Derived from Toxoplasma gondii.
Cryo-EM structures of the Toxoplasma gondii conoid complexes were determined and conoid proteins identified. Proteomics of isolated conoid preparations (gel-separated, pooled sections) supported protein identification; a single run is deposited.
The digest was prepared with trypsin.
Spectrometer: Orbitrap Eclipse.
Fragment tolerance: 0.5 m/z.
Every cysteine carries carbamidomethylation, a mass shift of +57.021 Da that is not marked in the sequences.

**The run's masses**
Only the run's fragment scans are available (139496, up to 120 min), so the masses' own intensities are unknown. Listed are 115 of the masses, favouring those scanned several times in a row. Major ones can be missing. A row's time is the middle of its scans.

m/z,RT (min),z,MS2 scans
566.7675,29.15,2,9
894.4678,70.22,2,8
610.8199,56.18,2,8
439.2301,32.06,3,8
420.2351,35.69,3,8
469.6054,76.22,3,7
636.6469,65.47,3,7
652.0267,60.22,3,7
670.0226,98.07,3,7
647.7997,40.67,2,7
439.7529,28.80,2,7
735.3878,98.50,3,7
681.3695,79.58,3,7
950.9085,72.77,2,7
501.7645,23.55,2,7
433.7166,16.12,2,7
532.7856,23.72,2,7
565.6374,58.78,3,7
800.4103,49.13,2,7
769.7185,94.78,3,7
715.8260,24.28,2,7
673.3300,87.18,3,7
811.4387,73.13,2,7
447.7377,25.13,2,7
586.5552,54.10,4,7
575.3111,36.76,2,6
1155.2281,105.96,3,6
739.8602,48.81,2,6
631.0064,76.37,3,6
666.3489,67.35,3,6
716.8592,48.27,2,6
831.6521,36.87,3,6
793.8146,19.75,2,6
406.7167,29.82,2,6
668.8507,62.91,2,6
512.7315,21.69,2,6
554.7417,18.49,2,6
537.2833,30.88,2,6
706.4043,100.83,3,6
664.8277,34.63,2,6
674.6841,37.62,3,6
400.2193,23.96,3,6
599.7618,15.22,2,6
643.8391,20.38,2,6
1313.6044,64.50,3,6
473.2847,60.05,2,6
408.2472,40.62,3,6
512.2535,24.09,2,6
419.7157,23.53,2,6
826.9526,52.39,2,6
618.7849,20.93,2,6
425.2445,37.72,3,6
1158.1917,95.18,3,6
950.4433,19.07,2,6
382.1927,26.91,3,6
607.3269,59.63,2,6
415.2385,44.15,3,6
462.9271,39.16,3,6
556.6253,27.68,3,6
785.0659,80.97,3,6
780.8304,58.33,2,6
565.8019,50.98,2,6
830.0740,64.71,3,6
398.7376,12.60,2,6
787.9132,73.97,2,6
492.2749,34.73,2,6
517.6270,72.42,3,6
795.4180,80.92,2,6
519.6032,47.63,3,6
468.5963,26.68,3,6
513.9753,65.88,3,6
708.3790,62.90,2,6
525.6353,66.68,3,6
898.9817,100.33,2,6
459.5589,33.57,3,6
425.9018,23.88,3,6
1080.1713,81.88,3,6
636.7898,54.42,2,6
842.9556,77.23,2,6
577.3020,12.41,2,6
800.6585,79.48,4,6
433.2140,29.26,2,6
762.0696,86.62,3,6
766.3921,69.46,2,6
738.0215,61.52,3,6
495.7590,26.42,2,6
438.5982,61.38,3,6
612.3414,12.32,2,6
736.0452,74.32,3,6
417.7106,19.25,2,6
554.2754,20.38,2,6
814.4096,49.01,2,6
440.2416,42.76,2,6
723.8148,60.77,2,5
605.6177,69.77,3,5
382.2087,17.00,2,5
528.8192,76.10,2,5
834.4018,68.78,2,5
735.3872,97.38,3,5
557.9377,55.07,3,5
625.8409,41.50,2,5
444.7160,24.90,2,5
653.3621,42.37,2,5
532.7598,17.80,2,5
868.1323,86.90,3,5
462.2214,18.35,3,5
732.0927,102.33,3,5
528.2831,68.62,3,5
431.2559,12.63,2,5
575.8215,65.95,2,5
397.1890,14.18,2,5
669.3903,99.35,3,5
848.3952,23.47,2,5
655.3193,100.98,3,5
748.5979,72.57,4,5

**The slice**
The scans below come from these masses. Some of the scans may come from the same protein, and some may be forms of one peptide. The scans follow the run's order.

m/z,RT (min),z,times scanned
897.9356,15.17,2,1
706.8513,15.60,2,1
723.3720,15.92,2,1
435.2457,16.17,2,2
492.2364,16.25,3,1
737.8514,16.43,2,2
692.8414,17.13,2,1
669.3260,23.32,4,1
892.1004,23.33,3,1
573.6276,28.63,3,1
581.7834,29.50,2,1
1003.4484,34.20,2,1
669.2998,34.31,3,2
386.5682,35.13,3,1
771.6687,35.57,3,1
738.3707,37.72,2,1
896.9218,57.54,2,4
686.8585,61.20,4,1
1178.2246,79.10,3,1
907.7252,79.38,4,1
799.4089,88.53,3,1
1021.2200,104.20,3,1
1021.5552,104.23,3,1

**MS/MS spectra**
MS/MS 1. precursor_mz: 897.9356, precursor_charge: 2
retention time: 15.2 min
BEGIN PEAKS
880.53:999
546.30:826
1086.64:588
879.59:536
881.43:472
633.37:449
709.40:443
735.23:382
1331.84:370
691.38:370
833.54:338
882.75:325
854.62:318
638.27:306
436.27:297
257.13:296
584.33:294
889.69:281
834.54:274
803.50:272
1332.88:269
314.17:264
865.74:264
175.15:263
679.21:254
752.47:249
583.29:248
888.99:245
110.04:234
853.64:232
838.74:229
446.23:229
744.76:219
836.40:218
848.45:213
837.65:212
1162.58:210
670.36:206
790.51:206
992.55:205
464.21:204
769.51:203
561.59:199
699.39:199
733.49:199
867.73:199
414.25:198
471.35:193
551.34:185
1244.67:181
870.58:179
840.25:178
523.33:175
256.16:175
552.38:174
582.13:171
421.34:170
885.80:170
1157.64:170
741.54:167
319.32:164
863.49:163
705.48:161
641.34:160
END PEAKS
Marked peaks:
546.30 → y5
633.37 → y6 +S
803.50 → y8 +VA
1086.64 → y11 +PAD
1157.64 → y12 +A
1244.67 → y13 +S
1331.84 → y14 +S
735.23 → y15++ +H
854.62 → y18++ +PAA
256.16 → b3 +SPA
464.21 → b5 +AH
551.34 → b6 +S
638.27 → b7 +S
709.40 → b8 +A
992.55 → b11 +PAD
1162.58 → b13 +VA
257.13 → y2-H2O
446.23 → b5-H2O
691.38 → b8-H2O
436.27 → a5
523.33 → a6
888.99 → p-H2O++
110.04 → imm H
1332.88 → y14 M+1
Peptide: SPAAHSSAPADVASPSSQK (very strong)

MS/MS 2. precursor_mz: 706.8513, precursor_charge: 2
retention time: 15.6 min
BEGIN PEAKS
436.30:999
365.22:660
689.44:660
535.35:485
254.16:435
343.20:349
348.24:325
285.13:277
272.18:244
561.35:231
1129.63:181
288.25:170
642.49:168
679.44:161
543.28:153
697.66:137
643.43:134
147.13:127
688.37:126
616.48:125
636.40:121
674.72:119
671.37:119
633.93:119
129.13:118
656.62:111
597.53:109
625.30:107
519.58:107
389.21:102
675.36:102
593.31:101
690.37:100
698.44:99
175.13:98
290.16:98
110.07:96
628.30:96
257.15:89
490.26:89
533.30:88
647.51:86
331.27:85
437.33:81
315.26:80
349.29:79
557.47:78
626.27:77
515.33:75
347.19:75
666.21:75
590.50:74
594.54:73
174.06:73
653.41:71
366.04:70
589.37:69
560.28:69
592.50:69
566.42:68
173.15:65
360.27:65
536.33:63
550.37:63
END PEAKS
Marked peaks:
175.13 → y1 +R
343.20 → y3 +PA
625.30 → y7
436.30 → y9++ +M[Oxidation]V
656.62 → y14++
689.44 → b7
550.37 → y6-H2O
671.37 → b7-H2O
697.66 → p-H2O++
690.37 → b7 M+1
Peptide: TPAQGSM[Oxidation]VGGPAPAR (weak)

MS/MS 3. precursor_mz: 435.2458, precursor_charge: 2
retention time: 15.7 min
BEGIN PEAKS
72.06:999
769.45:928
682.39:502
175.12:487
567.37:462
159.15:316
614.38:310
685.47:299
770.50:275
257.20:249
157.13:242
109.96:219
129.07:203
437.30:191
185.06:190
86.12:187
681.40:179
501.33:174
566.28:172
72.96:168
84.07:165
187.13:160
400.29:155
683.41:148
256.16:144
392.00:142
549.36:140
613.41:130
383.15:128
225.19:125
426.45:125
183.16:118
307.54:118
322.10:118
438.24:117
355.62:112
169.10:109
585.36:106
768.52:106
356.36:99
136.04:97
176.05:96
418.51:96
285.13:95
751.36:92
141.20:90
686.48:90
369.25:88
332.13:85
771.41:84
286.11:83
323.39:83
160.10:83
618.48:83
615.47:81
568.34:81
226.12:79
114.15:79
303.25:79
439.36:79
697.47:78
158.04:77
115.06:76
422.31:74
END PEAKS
Marked peaks:
175.12 → y1 +R
303.25 → y2 +Q
400.29 → y3 +P
501.33 → y4 +T
614.38 → y5 +L
685.47 → y6 +A
392.00 → y7++ +P
185.06 → b2 +SP
256.16 → b3 +A
369.25 → b4 +L
567.37 → b6 +TP
549.36 → b6-H2O
157.13 → a2 or y1-H2O
426.45 → p-H2O++
86.12 → imm L/I
568.34 → b6 M+1
615.47 → y5 M+1
686.48 → y6 M+1
Peptide: SPALTPQR (very strong)

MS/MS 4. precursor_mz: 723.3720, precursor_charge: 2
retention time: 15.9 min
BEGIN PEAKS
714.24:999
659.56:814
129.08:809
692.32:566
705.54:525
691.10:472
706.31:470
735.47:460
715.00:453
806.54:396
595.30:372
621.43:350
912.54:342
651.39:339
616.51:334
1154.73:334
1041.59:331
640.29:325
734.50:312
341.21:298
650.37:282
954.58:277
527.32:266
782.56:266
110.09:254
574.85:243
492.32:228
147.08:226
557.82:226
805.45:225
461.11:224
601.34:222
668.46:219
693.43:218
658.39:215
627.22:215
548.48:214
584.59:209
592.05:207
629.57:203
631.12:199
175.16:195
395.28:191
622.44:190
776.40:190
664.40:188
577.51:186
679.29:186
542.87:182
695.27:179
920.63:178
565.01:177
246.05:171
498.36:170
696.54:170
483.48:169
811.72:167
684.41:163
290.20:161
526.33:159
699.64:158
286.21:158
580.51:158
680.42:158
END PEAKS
Marked peaks:
147.08 → y1 +K
341.21 → y3 +HG
527.32 → y5 +AD
912.54 → y10
1041.59 → y11 +E
1154.73 → y12 +I
659.56 → y13++ +Y
621.43 → b5
714.24 → p-H2O++
110.09 → imm H
622.44 → b5 M+1
Peptide: KYIESGALGADHGK (very strong)

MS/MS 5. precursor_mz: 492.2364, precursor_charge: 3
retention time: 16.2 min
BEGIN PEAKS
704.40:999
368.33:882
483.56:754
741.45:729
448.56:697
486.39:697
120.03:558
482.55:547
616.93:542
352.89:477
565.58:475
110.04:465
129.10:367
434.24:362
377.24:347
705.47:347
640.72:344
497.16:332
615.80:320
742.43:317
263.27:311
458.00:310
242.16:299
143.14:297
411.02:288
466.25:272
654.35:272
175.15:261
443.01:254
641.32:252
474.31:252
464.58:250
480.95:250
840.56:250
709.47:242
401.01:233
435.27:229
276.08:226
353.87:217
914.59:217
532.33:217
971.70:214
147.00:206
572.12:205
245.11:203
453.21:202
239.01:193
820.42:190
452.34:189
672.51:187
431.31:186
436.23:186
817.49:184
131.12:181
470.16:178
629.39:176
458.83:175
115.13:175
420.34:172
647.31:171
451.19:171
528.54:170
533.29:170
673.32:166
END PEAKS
Marked peaks:
175.15 → y1 +R
532.33 → y4 +DNK
647.31 → y5 +D
704.40 → y6 +G
352.89 → y6++
817.49 → y7 +L
914.59 → y8 +P
458.00 → y8++
242.16 → b2 +IQ
629.39 → y5-H2O
377.24 → b7-H2O++
705.47 → y6 M+1
Peptide: IQM[Oxidation]DGPLGDDNKR (very strong)

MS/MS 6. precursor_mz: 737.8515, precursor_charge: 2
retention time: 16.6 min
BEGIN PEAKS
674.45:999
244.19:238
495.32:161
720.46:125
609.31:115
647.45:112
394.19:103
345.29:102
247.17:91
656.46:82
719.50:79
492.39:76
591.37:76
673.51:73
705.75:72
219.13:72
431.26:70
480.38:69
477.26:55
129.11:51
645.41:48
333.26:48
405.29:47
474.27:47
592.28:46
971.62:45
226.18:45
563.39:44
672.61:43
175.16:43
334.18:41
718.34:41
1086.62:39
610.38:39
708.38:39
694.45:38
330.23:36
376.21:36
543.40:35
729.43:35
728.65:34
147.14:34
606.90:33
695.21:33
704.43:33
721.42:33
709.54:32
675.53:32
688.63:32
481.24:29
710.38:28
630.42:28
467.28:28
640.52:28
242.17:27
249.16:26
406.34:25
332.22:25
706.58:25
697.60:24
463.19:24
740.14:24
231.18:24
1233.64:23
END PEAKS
Same neutral mass as scan 5, at another charge and at about the same time. Recurring here: that scan's b2, y1, y5 and y6.
Marked peaks:
175.16 → y1 +R
647.45 → y5
704.43 → y6 +G
971.62 → y9 +GPL
1086.62 → y10 +D
1233.64 → y11 +M[Oxidation]
242.17 → b2 +IQ
Peptide: IQM[Oxidation]DGPLGDDNKR (strong)

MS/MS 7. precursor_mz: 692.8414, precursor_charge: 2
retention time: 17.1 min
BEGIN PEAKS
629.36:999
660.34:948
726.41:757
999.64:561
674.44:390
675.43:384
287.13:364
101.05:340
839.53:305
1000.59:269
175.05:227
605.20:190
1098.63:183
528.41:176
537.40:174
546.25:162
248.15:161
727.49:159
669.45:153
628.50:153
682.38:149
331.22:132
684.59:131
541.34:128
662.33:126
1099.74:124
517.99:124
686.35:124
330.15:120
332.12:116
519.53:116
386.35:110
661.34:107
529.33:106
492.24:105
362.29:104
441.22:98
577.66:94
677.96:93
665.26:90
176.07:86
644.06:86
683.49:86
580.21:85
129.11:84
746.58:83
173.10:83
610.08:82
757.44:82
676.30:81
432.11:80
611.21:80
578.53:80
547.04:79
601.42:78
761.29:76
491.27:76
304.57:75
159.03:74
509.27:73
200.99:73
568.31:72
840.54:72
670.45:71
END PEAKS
Marked peaks:
175.05 → y1 +R
541.34 → y5
669.45 → y7 +GA
726.41 → y8 +G
839.53 → y9 +I
999.64 → y10 +C
1098.63 → y11 +V
159.03 → b2 +SA
287.13 → b3 +Q
386.35 → b4 +V
546.25 → b5 +C
491.27 → y10-H2O++
670.45 → y7 M+1
727.49 → y8 M+1
840.54 → y9 M+1
1000.59 → y10 M+1
1099.74 → y11 M+1
Peptide: SAQVCIGGAATGHR (very strong)

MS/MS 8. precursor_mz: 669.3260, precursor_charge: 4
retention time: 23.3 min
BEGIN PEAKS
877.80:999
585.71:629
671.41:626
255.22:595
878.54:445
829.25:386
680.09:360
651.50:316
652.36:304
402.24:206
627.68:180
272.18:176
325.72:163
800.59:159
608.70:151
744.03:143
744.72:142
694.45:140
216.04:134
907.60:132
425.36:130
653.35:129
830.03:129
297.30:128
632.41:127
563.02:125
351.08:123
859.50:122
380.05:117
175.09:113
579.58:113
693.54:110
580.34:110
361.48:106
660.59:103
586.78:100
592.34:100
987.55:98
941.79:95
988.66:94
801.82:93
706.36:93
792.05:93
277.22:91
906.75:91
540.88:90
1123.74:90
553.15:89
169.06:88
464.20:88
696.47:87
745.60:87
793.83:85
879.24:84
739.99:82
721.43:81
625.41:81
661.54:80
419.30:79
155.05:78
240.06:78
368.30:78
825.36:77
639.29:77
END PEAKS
Marked peaks:
175.09 → y1 +R
859.50 → y10
987.55 → y12 +GA
563.02 → y13++ +H
680.09 → y15++ +PH
744.03 → y17++ +GA
800.59 → y18++ +L
829.25 → y19++ +G
553.15 → y19+++
877.80 → y20++ +P
585.71 → y20+++
941.79 → y22++ +GA
825.36 → y30+++
625.41 → b8
368.30 → y4-H2O
351.08 → b4-H2O
Peptide: EAPAAGAGPAGAPGLGAPHHGAGQSGSGGPGR (very strong)

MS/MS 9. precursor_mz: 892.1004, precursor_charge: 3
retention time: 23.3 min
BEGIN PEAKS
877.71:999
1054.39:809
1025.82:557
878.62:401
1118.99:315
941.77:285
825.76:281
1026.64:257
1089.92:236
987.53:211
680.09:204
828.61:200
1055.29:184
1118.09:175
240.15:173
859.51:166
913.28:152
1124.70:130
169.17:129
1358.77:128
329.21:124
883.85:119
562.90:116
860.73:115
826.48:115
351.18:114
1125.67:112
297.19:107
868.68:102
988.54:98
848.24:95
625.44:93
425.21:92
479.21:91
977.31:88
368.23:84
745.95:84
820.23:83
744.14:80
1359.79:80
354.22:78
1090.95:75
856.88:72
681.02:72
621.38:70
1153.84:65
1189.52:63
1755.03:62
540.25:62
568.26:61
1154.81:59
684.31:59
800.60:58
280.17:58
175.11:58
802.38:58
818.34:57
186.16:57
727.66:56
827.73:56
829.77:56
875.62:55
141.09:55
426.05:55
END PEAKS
The same neutral mass as scan 8, in a different charge state and at about the same time. The peaks in common include scan 8's y12, y13++, y15++, y17++, y18++, y20++, y22++ and y30+++.
Marked peaks:
175.11 → y1 +R
329.21 → y3 +PG
802.38 → y9
859.51 → y10 +G
987.53 → y12 +GA
1124.70 → y13 +H
562.90 → y13++
1358.77 → y15 +PH
680.09 → y15++
744.14 → y17++ +GA
800.60 → y18++ +L
877.71 → y20++ +PG
913.28 → y21++ +A
941.77 → y22++ +G
977.31 → y23++ +A
1025.82 → y24++ +P
684.31 → y24+++
1054.39 → y25++ +G
1089.92 → y26++ +A
1118.09 → y27++ +G
745.95 → y27+++
1153.84 → y28++ +A
825.76 → y30+++ +PA
568.26 → b7
625.44 → b8 +G
368.23 → y4-H2O
868.68 → y20-H2O++
280.17 → b3-H2O
351.18 → b4-H2O
988.54 → y12 M+1
1125.67 → y13 M+1
1359.79 → y15 M+1
Peptide: EAPAAGAGPAGAPGLGAPHHGAGQSGSGGPGR (very strong)

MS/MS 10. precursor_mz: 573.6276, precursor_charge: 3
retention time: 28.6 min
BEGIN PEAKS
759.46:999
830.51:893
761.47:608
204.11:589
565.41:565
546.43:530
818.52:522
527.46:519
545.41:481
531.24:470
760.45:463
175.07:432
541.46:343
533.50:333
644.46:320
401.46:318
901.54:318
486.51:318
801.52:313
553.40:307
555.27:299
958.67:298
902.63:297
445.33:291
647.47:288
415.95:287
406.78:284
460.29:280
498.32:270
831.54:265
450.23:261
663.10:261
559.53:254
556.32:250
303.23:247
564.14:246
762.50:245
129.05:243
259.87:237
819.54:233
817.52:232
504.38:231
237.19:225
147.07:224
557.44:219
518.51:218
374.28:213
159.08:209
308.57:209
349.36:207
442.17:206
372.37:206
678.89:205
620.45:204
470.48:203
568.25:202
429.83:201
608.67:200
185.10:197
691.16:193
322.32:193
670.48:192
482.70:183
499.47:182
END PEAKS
Marked peaks:
147.07 → y1 +K
204.11 → y2 +G
303.23 → y3 +V
374.28 → y4 +A
445.33 → y5 +A
546.43 → y6 +T
647.47 → y7 +T
761.47 → y8 +N
818.52 → y9 +G
460.29 → b4
531.24 → b5 +A
644.46 → b6 +L
759.46 → b7 +D
830.51 → b8 +A
415.95 → b8++
901.54 → b9 +A
958.67 → b10 +G
760.45 → b7 M+1
762.50 → y8 M+1
819.54 → y9 M+1
831.54 → b8 M+1
Peptide: SRTDALDAAGNTTAAVGK (very strong)

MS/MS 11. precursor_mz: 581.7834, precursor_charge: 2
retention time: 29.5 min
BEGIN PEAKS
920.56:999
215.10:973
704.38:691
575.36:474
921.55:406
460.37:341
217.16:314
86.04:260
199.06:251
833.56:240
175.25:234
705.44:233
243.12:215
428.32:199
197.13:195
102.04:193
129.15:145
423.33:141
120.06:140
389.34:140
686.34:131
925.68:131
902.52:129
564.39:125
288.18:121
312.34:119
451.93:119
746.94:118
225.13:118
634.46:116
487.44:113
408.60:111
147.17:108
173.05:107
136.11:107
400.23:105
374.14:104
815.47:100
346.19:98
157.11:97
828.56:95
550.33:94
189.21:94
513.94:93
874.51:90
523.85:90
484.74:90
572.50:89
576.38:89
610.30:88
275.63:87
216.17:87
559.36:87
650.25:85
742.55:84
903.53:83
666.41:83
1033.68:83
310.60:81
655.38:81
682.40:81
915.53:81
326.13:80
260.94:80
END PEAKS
Marked peaks:
175.25 → y1 +R
288.18 → y2 +L
389.34 → y3 +T
460.37 → y4 +A
575.36 → y5 +D
704.38 → y6 +E
833.56 → y7 +E
920.56 → y8 +S
1033.68 → y9 +L
243.12 → b2 +EL
157.11 → y1-H2O
815.47 → y7-H2O
902.52 → y8-H2O
225.13 → b2-H2O
312.34 → b3-H2O
102.04 → a1
215.10 → a2
86.04 → imm L/I
576.38 → y5 M+1
705.44 → y6 M+1
903.53 → y8-H2O M+1
921.55 → y8 M+1
Peptide: ELSEEDATLR (very strong)

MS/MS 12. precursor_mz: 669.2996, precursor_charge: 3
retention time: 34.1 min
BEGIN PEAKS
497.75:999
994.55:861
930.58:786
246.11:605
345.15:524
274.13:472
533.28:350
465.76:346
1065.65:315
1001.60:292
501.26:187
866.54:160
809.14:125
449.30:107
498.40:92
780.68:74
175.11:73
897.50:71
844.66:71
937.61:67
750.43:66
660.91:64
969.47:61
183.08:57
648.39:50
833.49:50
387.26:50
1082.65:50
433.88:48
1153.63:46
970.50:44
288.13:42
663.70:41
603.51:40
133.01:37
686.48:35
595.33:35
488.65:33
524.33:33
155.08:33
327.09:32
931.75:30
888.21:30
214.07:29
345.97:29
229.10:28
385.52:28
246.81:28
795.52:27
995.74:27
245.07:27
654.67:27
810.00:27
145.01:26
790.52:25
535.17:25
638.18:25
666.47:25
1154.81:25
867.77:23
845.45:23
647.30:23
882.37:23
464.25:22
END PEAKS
Marked peaks:
175.11 → y1 +R
595.33 → y5
666.47 → y6 +A
795.52 → y7 +E
882.37 → y8 +S
969.47 → y9 +S
1082.65 → y10 +L
1153.63 → y11 +A
809.14 → y16++
844.66 → y17++ +A
145.01 → b2 +GS
648.39 → y6-H2O
214.07 → b3-H2O
970.50 → y9 M+1
1154.81 → y11 M+1
Peptide: GSSSAGPDGHALSSEAFSGER (strong)

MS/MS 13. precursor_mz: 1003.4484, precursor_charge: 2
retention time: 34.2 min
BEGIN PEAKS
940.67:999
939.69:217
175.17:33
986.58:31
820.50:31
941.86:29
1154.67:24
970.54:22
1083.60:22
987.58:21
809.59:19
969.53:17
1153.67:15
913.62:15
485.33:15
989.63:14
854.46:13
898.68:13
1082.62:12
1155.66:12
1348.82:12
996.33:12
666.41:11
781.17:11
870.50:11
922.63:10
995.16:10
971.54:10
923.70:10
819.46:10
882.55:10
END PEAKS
The same neutral mass as scan 12, at another charge and at about the same time. Recurring here: that scan's y1, y6 and y9.
Marked peaks:
175.17 → y1 +R
666.41 → y6
969.53 → y9 +SSE
Peptide: GSSSAGPDGHALSSEAFSGER (strong)

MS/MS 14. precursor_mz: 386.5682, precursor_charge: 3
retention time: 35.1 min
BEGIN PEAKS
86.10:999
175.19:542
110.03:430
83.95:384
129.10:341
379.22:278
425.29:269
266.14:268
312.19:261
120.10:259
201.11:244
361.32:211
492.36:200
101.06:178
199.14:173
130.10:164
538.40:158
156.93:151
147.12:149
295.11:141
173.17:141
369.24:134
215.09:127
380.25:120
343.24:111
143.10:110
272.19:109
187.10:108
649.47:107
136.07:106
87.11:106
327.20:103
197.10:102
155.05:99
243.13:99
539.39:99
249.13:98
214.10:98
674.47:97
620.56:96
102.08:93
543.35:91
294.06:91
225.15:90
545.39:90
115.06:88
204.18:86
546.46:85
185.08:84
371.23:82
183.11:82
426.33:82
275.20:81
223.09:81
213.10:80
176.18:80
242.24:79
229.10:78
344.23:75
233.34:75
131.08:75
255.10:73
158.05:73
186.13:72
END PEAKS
Marked peaks:
175.19 → y1 +R
312.19 → y2 +H
425.29 → y3 +L
538.40 → y4 +L
266.14 → b2 +HQ
379.22 → b3 +L
249.13 → b2-NH3
492.36 → b4 or b8++
86.10 → imm L/I
110.03 → imm H
426.33 → y3 M+1
Peptide: HQLLQLLHR (strong)

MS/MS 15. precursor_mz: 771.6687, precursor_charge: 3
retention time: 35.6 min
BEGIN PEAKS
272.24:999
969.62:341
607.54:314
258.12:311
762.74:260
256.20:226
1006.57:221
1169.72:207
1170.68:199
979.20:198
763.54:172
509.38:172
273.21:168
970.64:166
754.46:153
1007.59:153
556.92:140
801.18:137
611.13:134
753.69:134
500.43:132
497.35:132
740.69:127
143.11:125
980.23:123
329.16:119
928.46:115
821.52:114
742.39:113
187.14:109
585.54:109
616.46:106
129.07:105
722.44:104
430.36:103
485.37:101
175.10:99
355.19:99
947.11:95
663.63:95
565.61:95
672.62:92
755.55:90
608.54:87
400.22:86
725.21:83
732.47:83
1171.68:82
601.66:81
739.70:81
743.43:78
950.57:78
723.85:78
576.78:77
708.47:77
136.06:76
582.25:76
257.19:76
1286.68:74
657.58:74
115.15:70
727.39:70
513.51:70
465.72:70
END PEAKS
Marked peaks:
175.10 → y1 +R
272.24 → y2 +P
607.54 → y10++
801.18 → y14++
950.57 → y17++ +ADL
979.20 → y18++ +G
143.11 → b2 +AA
258.12 → b3 +D
485.37 → b6 +VGA
725.21 → b15++
582.25 → b7-H2O
115.15 → a2
329.16 → a4
136.06 → imm Y
Peptide: AADVGADLSGKNEYGM[Oxidation]SEDDPR (strong)

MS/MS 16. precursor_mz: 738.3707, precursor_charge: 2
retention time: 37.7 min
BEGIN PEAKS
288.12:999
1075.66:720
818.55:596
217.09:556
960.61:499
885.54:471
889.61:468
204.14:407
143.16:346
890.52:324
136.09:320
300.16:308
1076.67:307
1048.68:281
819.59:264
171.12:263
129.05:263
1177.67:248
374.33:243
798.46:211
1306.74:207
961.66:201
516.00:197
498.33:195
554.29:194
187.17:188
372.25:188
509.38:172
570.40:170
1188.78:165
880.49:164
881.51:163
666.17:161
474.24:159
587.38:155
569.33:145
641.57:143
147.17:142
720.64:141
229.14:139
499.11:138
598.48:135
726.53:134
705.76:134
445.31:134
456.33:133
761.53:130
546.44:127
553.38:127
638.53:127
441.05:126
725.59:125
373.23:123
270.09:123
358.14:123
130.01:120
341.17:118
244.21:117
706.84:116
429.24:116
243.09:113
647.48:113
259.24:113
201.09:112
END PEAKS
Compared with scan 10, this peptide measures about 243.13 Da lighter. The peaks in common include scan 10's y1, y2, y4, y5, y6, y7, y8 and y9. Shifted by that mass: that scan's b4 to 217.09 (b2 here), b5 to 288.12 (b3 here), b8 to 587.38 (b6 here).
Marked peaks:
147.17 → y1 +K
204.14 → y2 +G
374.33 → y4 +AV
445.31 → y5 +A
546.44 → y6 +T
647.48 → y7 +T
761.53 → y8 +N
818.55 → y9 +G
889.61 → y10 +A
960.61 → y11 +A
1075.66 → y12 +D
1188.78 → y13 +L
217.09 → b2 +TD
288.12 → b3 +A
587.38 → b6 +LDA
187.17 → y2-NH3
270.09 → b3-H2O
498.33 → b5-H2O
569.33 → b6-H2O
819.59 → y9 M+1
890.52 → y10 M+1
961.66 → y11 M+1
1076.67 → y12 M+1
Peptide: TDALDAAGNTTAAVGK (very strong)

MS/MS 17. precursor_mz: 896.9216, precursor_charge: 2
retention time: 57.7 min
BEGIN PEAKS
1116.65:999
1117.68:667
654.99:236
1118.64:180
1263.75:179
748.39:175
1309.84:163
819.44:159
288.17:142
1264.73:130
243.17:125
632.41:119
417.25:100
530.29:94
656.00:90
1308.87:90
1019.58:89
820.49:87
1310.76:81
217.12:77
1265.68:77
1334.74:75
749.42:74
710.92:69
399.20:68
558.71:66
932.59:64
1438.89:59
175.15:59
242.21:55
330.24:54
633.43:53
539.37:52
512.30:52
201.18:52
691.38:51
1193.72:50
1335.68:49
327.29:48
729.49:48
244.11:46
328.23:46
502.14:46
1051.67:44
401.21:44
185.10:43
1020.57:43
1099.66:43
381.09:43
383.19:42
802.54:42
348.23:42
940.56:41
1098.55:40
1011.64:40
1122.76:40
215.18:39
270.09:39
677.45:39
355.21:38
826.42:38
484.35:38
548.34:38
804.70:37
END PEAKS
Marked peaks:
175.15 → y1 +R
691.38 → y7
748.39 → y8 +G
819.44 → y9 +A
932.59 → y10 +L
1019.58 → y11 +S
1116.65 → y12 +P
1263.75 → y13 +F
632.41 → y13++
1334.74 → y14 +A
243.17 → b2 +LE
330.24 → b3 +S
530.29 → b5 +EA
677.45 → b6 +F
1098.55 → y12-H2O
1099.66 → y12-NH3
512.30 → b5-H2O
749.42 → y8 M+1
820.49 → y9 M+1
1020.57 → y11 M+1
1117.68 → y12 M+1
1264.73 → y13 M+1
1335.68 → y14 M+1
Peptide: LESEAFPSLAGGGSEEGR (very strong)

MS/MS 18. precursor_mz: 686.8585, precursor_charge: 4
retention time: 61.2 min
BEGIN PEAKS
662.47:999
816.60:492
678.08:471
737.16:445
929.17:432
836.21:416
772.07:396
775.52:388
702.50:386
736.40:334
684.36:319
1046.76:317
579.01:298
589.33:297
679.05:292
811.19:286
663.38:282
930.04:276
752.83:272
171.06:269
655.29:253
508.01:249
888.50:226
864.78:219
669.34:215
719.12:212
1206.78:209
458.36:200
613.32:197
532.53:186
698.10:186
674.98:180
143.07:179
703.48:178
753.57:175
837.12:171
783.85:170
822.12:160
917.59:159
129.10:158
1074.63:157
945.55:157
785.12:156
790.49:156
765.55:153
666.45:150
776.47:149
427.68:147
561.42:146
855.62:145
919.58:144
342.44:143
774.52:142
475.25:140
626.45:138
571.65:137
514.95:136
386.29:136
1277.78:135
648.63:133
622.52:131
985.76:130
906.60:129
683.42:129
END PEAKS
Marked peaks:
662.47 → y8
775.52 → y9 +L
888.50 → y10 +I
1074.63 → y12 +GE
561.42 → b5
458.36 → b8++ +PPC
508.01 → b9++ +V
579.01 → b11++ +AA
622.52 → b12++ +S
736.40 → b14++ +EV
772.07 → b15++ +A
836.21 → b16++ +Q
864.78 → b17++ +G
929.17 → b18++ +E
985.76 → b19++ +I
129.10 → y1-H2O
855.62 → b17-H2O++
678.08 → y15-H2O++ or b13-H2O++
663.38 → y8 M+1
776.47 → y9 M+1
Peptide: HRPVAPPCVAASEVAQGEILGATGGATK (strong)

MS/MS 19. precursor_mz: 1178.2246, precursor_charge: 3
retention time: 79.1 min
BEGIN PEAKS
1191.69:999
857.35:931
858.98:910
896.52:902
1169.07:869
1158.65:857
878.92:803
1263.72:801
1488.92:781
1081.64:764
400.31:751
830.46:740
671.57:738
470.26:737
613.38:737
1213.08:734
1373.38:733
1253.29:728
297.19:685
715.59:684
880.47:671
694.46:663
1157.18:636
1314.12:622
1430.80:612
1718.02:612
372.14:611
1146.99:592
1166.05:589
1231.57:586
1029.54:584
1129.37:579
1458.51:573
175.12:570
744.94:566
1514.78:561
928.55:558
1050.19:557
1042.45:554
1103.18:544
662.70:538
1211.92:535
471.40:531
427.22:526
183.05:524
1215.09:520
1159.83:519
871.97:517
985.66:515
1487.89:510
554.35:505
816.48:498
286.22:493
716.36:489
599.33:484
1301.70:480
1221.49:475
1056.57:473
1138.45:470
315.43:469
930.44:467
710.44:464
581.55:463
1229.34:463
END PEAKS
Marked peaks:
599.33 → y5
1191.69 → y10
1430.80 → y13 +PAA
1487.89 → y14 +G
286.22 → b2 +ER
857.35 → b7
1029.54 → b9 +GD
1158.65 → b10 +E
470.26 → y4 or b4
1159.83 → b10 M+1
Peptide: ERPSVQCGDETTAGVAATSGAGPAAGFWSDEPIIK (strong)

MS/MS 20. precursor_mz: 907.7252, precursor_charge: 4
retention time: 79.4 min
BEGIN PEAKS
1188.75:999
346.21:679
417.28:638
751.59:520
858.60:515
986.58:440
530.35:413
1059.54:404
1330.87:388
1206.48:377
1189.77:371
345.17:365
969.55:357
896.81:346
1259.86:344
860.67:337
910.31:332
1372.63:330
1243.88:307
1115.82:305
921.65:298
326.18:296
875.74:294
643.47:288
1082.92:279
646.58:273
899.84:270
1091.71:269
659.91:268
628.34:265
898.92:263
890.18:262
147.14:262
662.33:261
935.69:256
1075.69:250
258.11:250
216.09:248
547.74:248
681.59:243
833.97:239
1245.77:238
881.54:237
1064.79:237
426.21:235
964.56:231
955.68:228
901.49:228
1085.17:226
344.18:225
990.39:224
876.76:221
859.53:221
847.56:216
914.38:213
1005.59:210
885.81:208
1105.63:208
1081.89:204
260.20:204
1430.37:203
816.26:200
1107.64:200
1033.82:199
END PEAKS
Marked peaks:
147.14 → y1 +K
346.21 → y3 +AQ
417.28 → y4 +A
530.35 → y5 +L
643.47 → y6 +L
858.60 → y8 +SQ
986.58 → y9 +Q
1115.82 → y10 +E
1243.88 → y11 +Q
1330.87 → y12 +S
1206.48 → y25++
751.59 → b17++
921.65 → y19-H2O++
859.53 → y8 M+1
Peptide: GM[Oxidation]STGTLGAAGALLGARPGLGTGAGSVSQEQSQLLAAQK (strong)

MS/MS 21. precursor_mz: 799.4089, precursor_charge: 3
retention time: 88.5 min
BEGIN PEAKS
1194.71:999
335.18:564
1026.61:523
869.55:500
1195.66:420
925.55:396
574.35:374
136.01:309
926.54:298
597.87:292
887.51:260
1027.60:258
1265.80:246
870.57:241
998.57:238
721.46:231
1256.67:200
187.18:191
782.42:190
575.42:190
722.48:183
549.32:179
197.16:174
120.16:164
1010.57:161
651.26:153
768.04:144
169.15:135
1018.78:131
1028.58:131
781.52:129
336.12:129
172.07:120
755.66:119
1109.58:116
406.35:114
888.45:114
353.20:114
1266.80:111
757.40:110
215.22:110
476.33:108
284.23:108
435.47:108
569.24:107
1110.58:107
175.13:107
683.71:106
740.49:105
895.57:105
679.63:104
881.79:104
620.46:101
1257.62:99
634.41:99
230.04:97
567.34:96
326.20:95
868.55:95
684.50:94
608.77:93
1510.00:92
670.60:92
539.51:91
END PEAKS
Marked peaks:
574.35 → y6
721.46 → y7 +F
868.55 → y8 +F
925.55 → y9 +G
1026.61 → y10 +T
755.66 → y15++
887.51 → b9
284.23 → b3-NH3
757.40 → b8-NH3
869.55 → b9-H2O
620.46 → b13-H2O++
175.13 → y1 or y3++
120.16 → imm F
575.42 → y6 M+1
870.57 → b9-H2O M+1
888.45 → b9 M+1
926.54 → y9 M+1
1027.60 → y10 M+1
Peptide: QTAPTTSSIPVSSLTGFFPGASSR (strong)

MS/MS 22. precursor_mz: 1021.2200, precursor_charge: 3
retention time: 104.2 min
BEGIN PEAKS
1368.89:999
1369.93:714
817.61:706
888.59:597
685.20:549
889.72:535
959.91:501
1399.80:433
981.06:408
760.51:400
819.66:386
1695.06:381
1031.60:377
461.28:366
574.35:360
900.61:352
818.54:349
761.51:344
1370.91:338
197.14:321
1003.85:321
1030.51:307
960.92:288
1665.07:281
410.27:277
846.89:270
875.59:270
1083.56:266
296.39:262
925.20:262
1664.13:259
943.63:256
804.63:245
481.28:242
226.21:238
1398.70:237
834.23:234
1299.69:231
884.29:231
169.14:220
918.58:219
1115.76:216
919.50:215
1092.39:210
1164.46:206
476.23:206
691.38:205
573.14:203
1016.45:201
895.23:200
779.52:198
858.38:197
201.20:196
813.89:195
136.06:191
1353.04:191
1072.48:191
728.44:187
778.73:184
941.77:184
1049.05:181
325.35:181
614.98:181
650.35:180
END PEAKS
Marked peaks:
461.28 → y5
574.35 → y6 +L
817.61 → y9 +GSV
888.59 → y10 +A
1030.51 → y12 +AA
1368.89 → y16
685.20 → y16++
1664.13 → y19 +PVV
325.35 → b4
918.58 → b10
614.98 → b14++
1299.69 → b15 +A
1398.70 → b16 +V
1016.45 → b23++
1399.80 → b33-H2O++
760.51 → y8 or b8
959.91 → b22++ or y11
136.06 → imm Y
818.54 → y9 M+1
1369.93 → y16 M+1
1665.07 → y19 M+1
Peptide: GGLPSYQGSAPVGGAVPVVPGALAAAGSVLSAGAR (strong)

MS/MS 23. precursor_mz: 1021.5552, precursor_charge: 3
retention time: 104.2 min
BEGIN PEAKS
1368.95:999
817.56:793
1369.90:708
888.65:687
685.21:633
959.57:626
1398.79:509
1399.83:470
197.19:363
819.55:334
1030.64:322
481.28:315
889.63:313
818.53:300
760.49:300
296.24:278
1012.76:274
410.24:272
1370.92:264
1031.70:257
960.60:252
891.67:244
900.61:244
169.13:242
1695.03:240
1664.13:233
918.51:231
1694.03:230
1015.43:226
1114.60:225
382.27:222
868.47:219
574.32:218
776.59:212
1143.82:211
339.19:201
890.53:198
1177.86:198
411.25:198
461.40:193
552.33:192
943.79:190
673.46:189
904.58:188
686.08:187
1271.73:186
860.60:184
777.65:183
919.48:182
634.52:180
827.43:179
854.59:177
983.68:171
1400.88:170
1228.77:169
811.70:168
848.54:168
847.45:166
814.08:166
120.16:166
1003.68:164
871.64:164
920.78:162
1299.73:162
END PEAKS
Marked peaks:
461.40 → y5
574.32 → y6 +L
673.46 → y7 +V
817.56 → y9 +GS
888.65 → y10 +A
959.57 → y11 +A
1030.64 → y12 +A
1143.82 → y13 +L
1368.95 → y16 +PGA
685.21 → y16++
1664.13 → y19 +PVV
847.45 → b9
918.51 → b10 +A
1114.60 → b12 +PV
1228.77 → b14 +GG
1299.73 → b15 +A
1398.79 → b16 +V
1694.03 → b19 +PVV
871.64 → y10-NH3
760.49 → y8 or b8
1271.73 → y15 or a15
818.53 → y9 M+1
889.63 → y10 M+1
960.60 → y11 M+1
1031.70 → y12 M+1
1369.90 → y16 M+1
1399.83 → b16 M+1
1695.03 → b19 M+1
Peptide: GGLPSYQGSAPVGGAVPVVPGALAAAGSVLSAGAR isolated at M+1 (very strong)

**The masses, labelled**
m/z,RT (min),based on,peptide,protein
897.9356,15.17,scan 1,SPAAHSSAPADVASPSSQK,GYF domain-containing protein (A0A125YK80)
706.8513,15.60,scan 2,TPAQGSM[Oxidation]VGGPAPAR (only a guess),"GYF domain-containing protein (A0A125YK80), if the peptide is right"
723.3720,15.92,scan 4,KYIESGALGADHGK,H(+)-exporting diphosphatase (A0A125YR49)
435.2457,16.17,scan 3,SPALTPQR,GYF domain-containing protein (A0A125YK80)
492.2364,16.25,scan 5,IQM[Oxidation]DGPLGDDNKR,H(+)-exporting diphosphatase (A0A125YR49)
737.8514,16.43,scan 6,IQM[Oxidation]DGPLGDDNKR,H(+)-exporting diphosphatase (A0A125YR49)
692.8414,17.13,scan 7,SAQVCIGGAATGHR,GYF domain-containing protein (A0A125YK80)
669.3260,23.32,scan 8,EAPAAGAGPAGAPGLGAPHHGAGQSGSGGPGR,GYF domain-containing protein (A0A125YK80)
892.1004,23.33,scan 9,EAPAAGAGPAGAPGLGAPHHGAGQSGSGGPGR,GYF domain-containing protein (A0A125YK80)
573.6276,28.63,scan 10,SRTDALDAAGNTTAAVGK,H(+)-exporting diphosphatase (A0A125YR49)
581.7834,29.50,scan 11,ELSEEDATLR,H(+)-exporting diphosphatase (A0A125YR49)
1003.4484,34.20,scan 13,GSSSAGPDGHALSSEAFSGER,GYF domain-containing protein (A0A125YK80)
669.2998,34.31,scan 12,GSSSAGPDGHALSSEAFSGER,GYF domain-containing protein (A0A125YK80)
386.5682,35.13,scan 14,HQLLQLLHR,GYF domain-containing protein (A0A125YK80)
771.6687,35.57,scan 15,AADVGADLSGKNEYGM[Oxidation]SEDDPR,H(+)-exporting diphosphatase (A0A125YR49)
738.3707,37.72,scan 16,TDALDAAGNTTAAVGK,H(+)-exporting diphosphatase (A0A125YR49)
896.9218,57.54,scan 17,LESEAFPSLAGGGSEEGR,GYF domain-containing protein (A0A125YK80)
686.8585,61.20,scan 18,HRPVAPPCVAASEVAQGEILGATGGATK,GYF domain-containing protein (A0A125YK80)
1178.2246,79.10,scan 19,ERPSVQCGDETTAGVAATSGAGPAAGFWSDEPIIK,GYF domain-containing protein (A0A125YK80)
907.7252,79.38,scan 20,GM[Oxidation]STGTLGAAGALLGARPGLGTGAGSVSQEQSQLLAAQK,GYF domain-containing protein (A0A125YK80)
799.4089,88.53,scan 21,QTAPTTSSIPVSSLTGFFPGASSR,GYF domain-containing protein (A0A125YK80)
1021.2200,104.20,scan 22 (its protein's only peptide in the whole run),GGLPSYQGSAPVGGAVPVVPGALAAAGSVLSAGAR,AP2VIIA5 (rests on one peptide)
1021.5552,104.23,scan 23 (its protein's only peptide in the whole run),GGLPSYQGSAPVGGAVPVVPGALAAAGSVLSAGAR isolated at M+1,AP2VIIA5 (rests on one peptide)

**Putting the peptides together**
- Scans 1, 3, 7, 8, 9, 12, 13, 14, 17, 18, 19, 20 and 21: 11 peptides of GYF domain-containing protein (TGME49_298610, A0A125YK80). These scans cover residues 85-103, 136-159, 371-402, 614-634, 913-947, 950-977, 1026-1033, 1222-1269, 1669-1682 and 1705-1722 of its 2331 residues. Scan 2 may belong here too.
- Scans 4, 5, 6, 10, 11, 15 and 16: 6 peptides of H(+)-exporting diphosphatase (TGME49_248670, A0A125YR49). These scans cover residues 69-78, 108-120, 295-316, 574-591 and 742-755 of its 816 residues.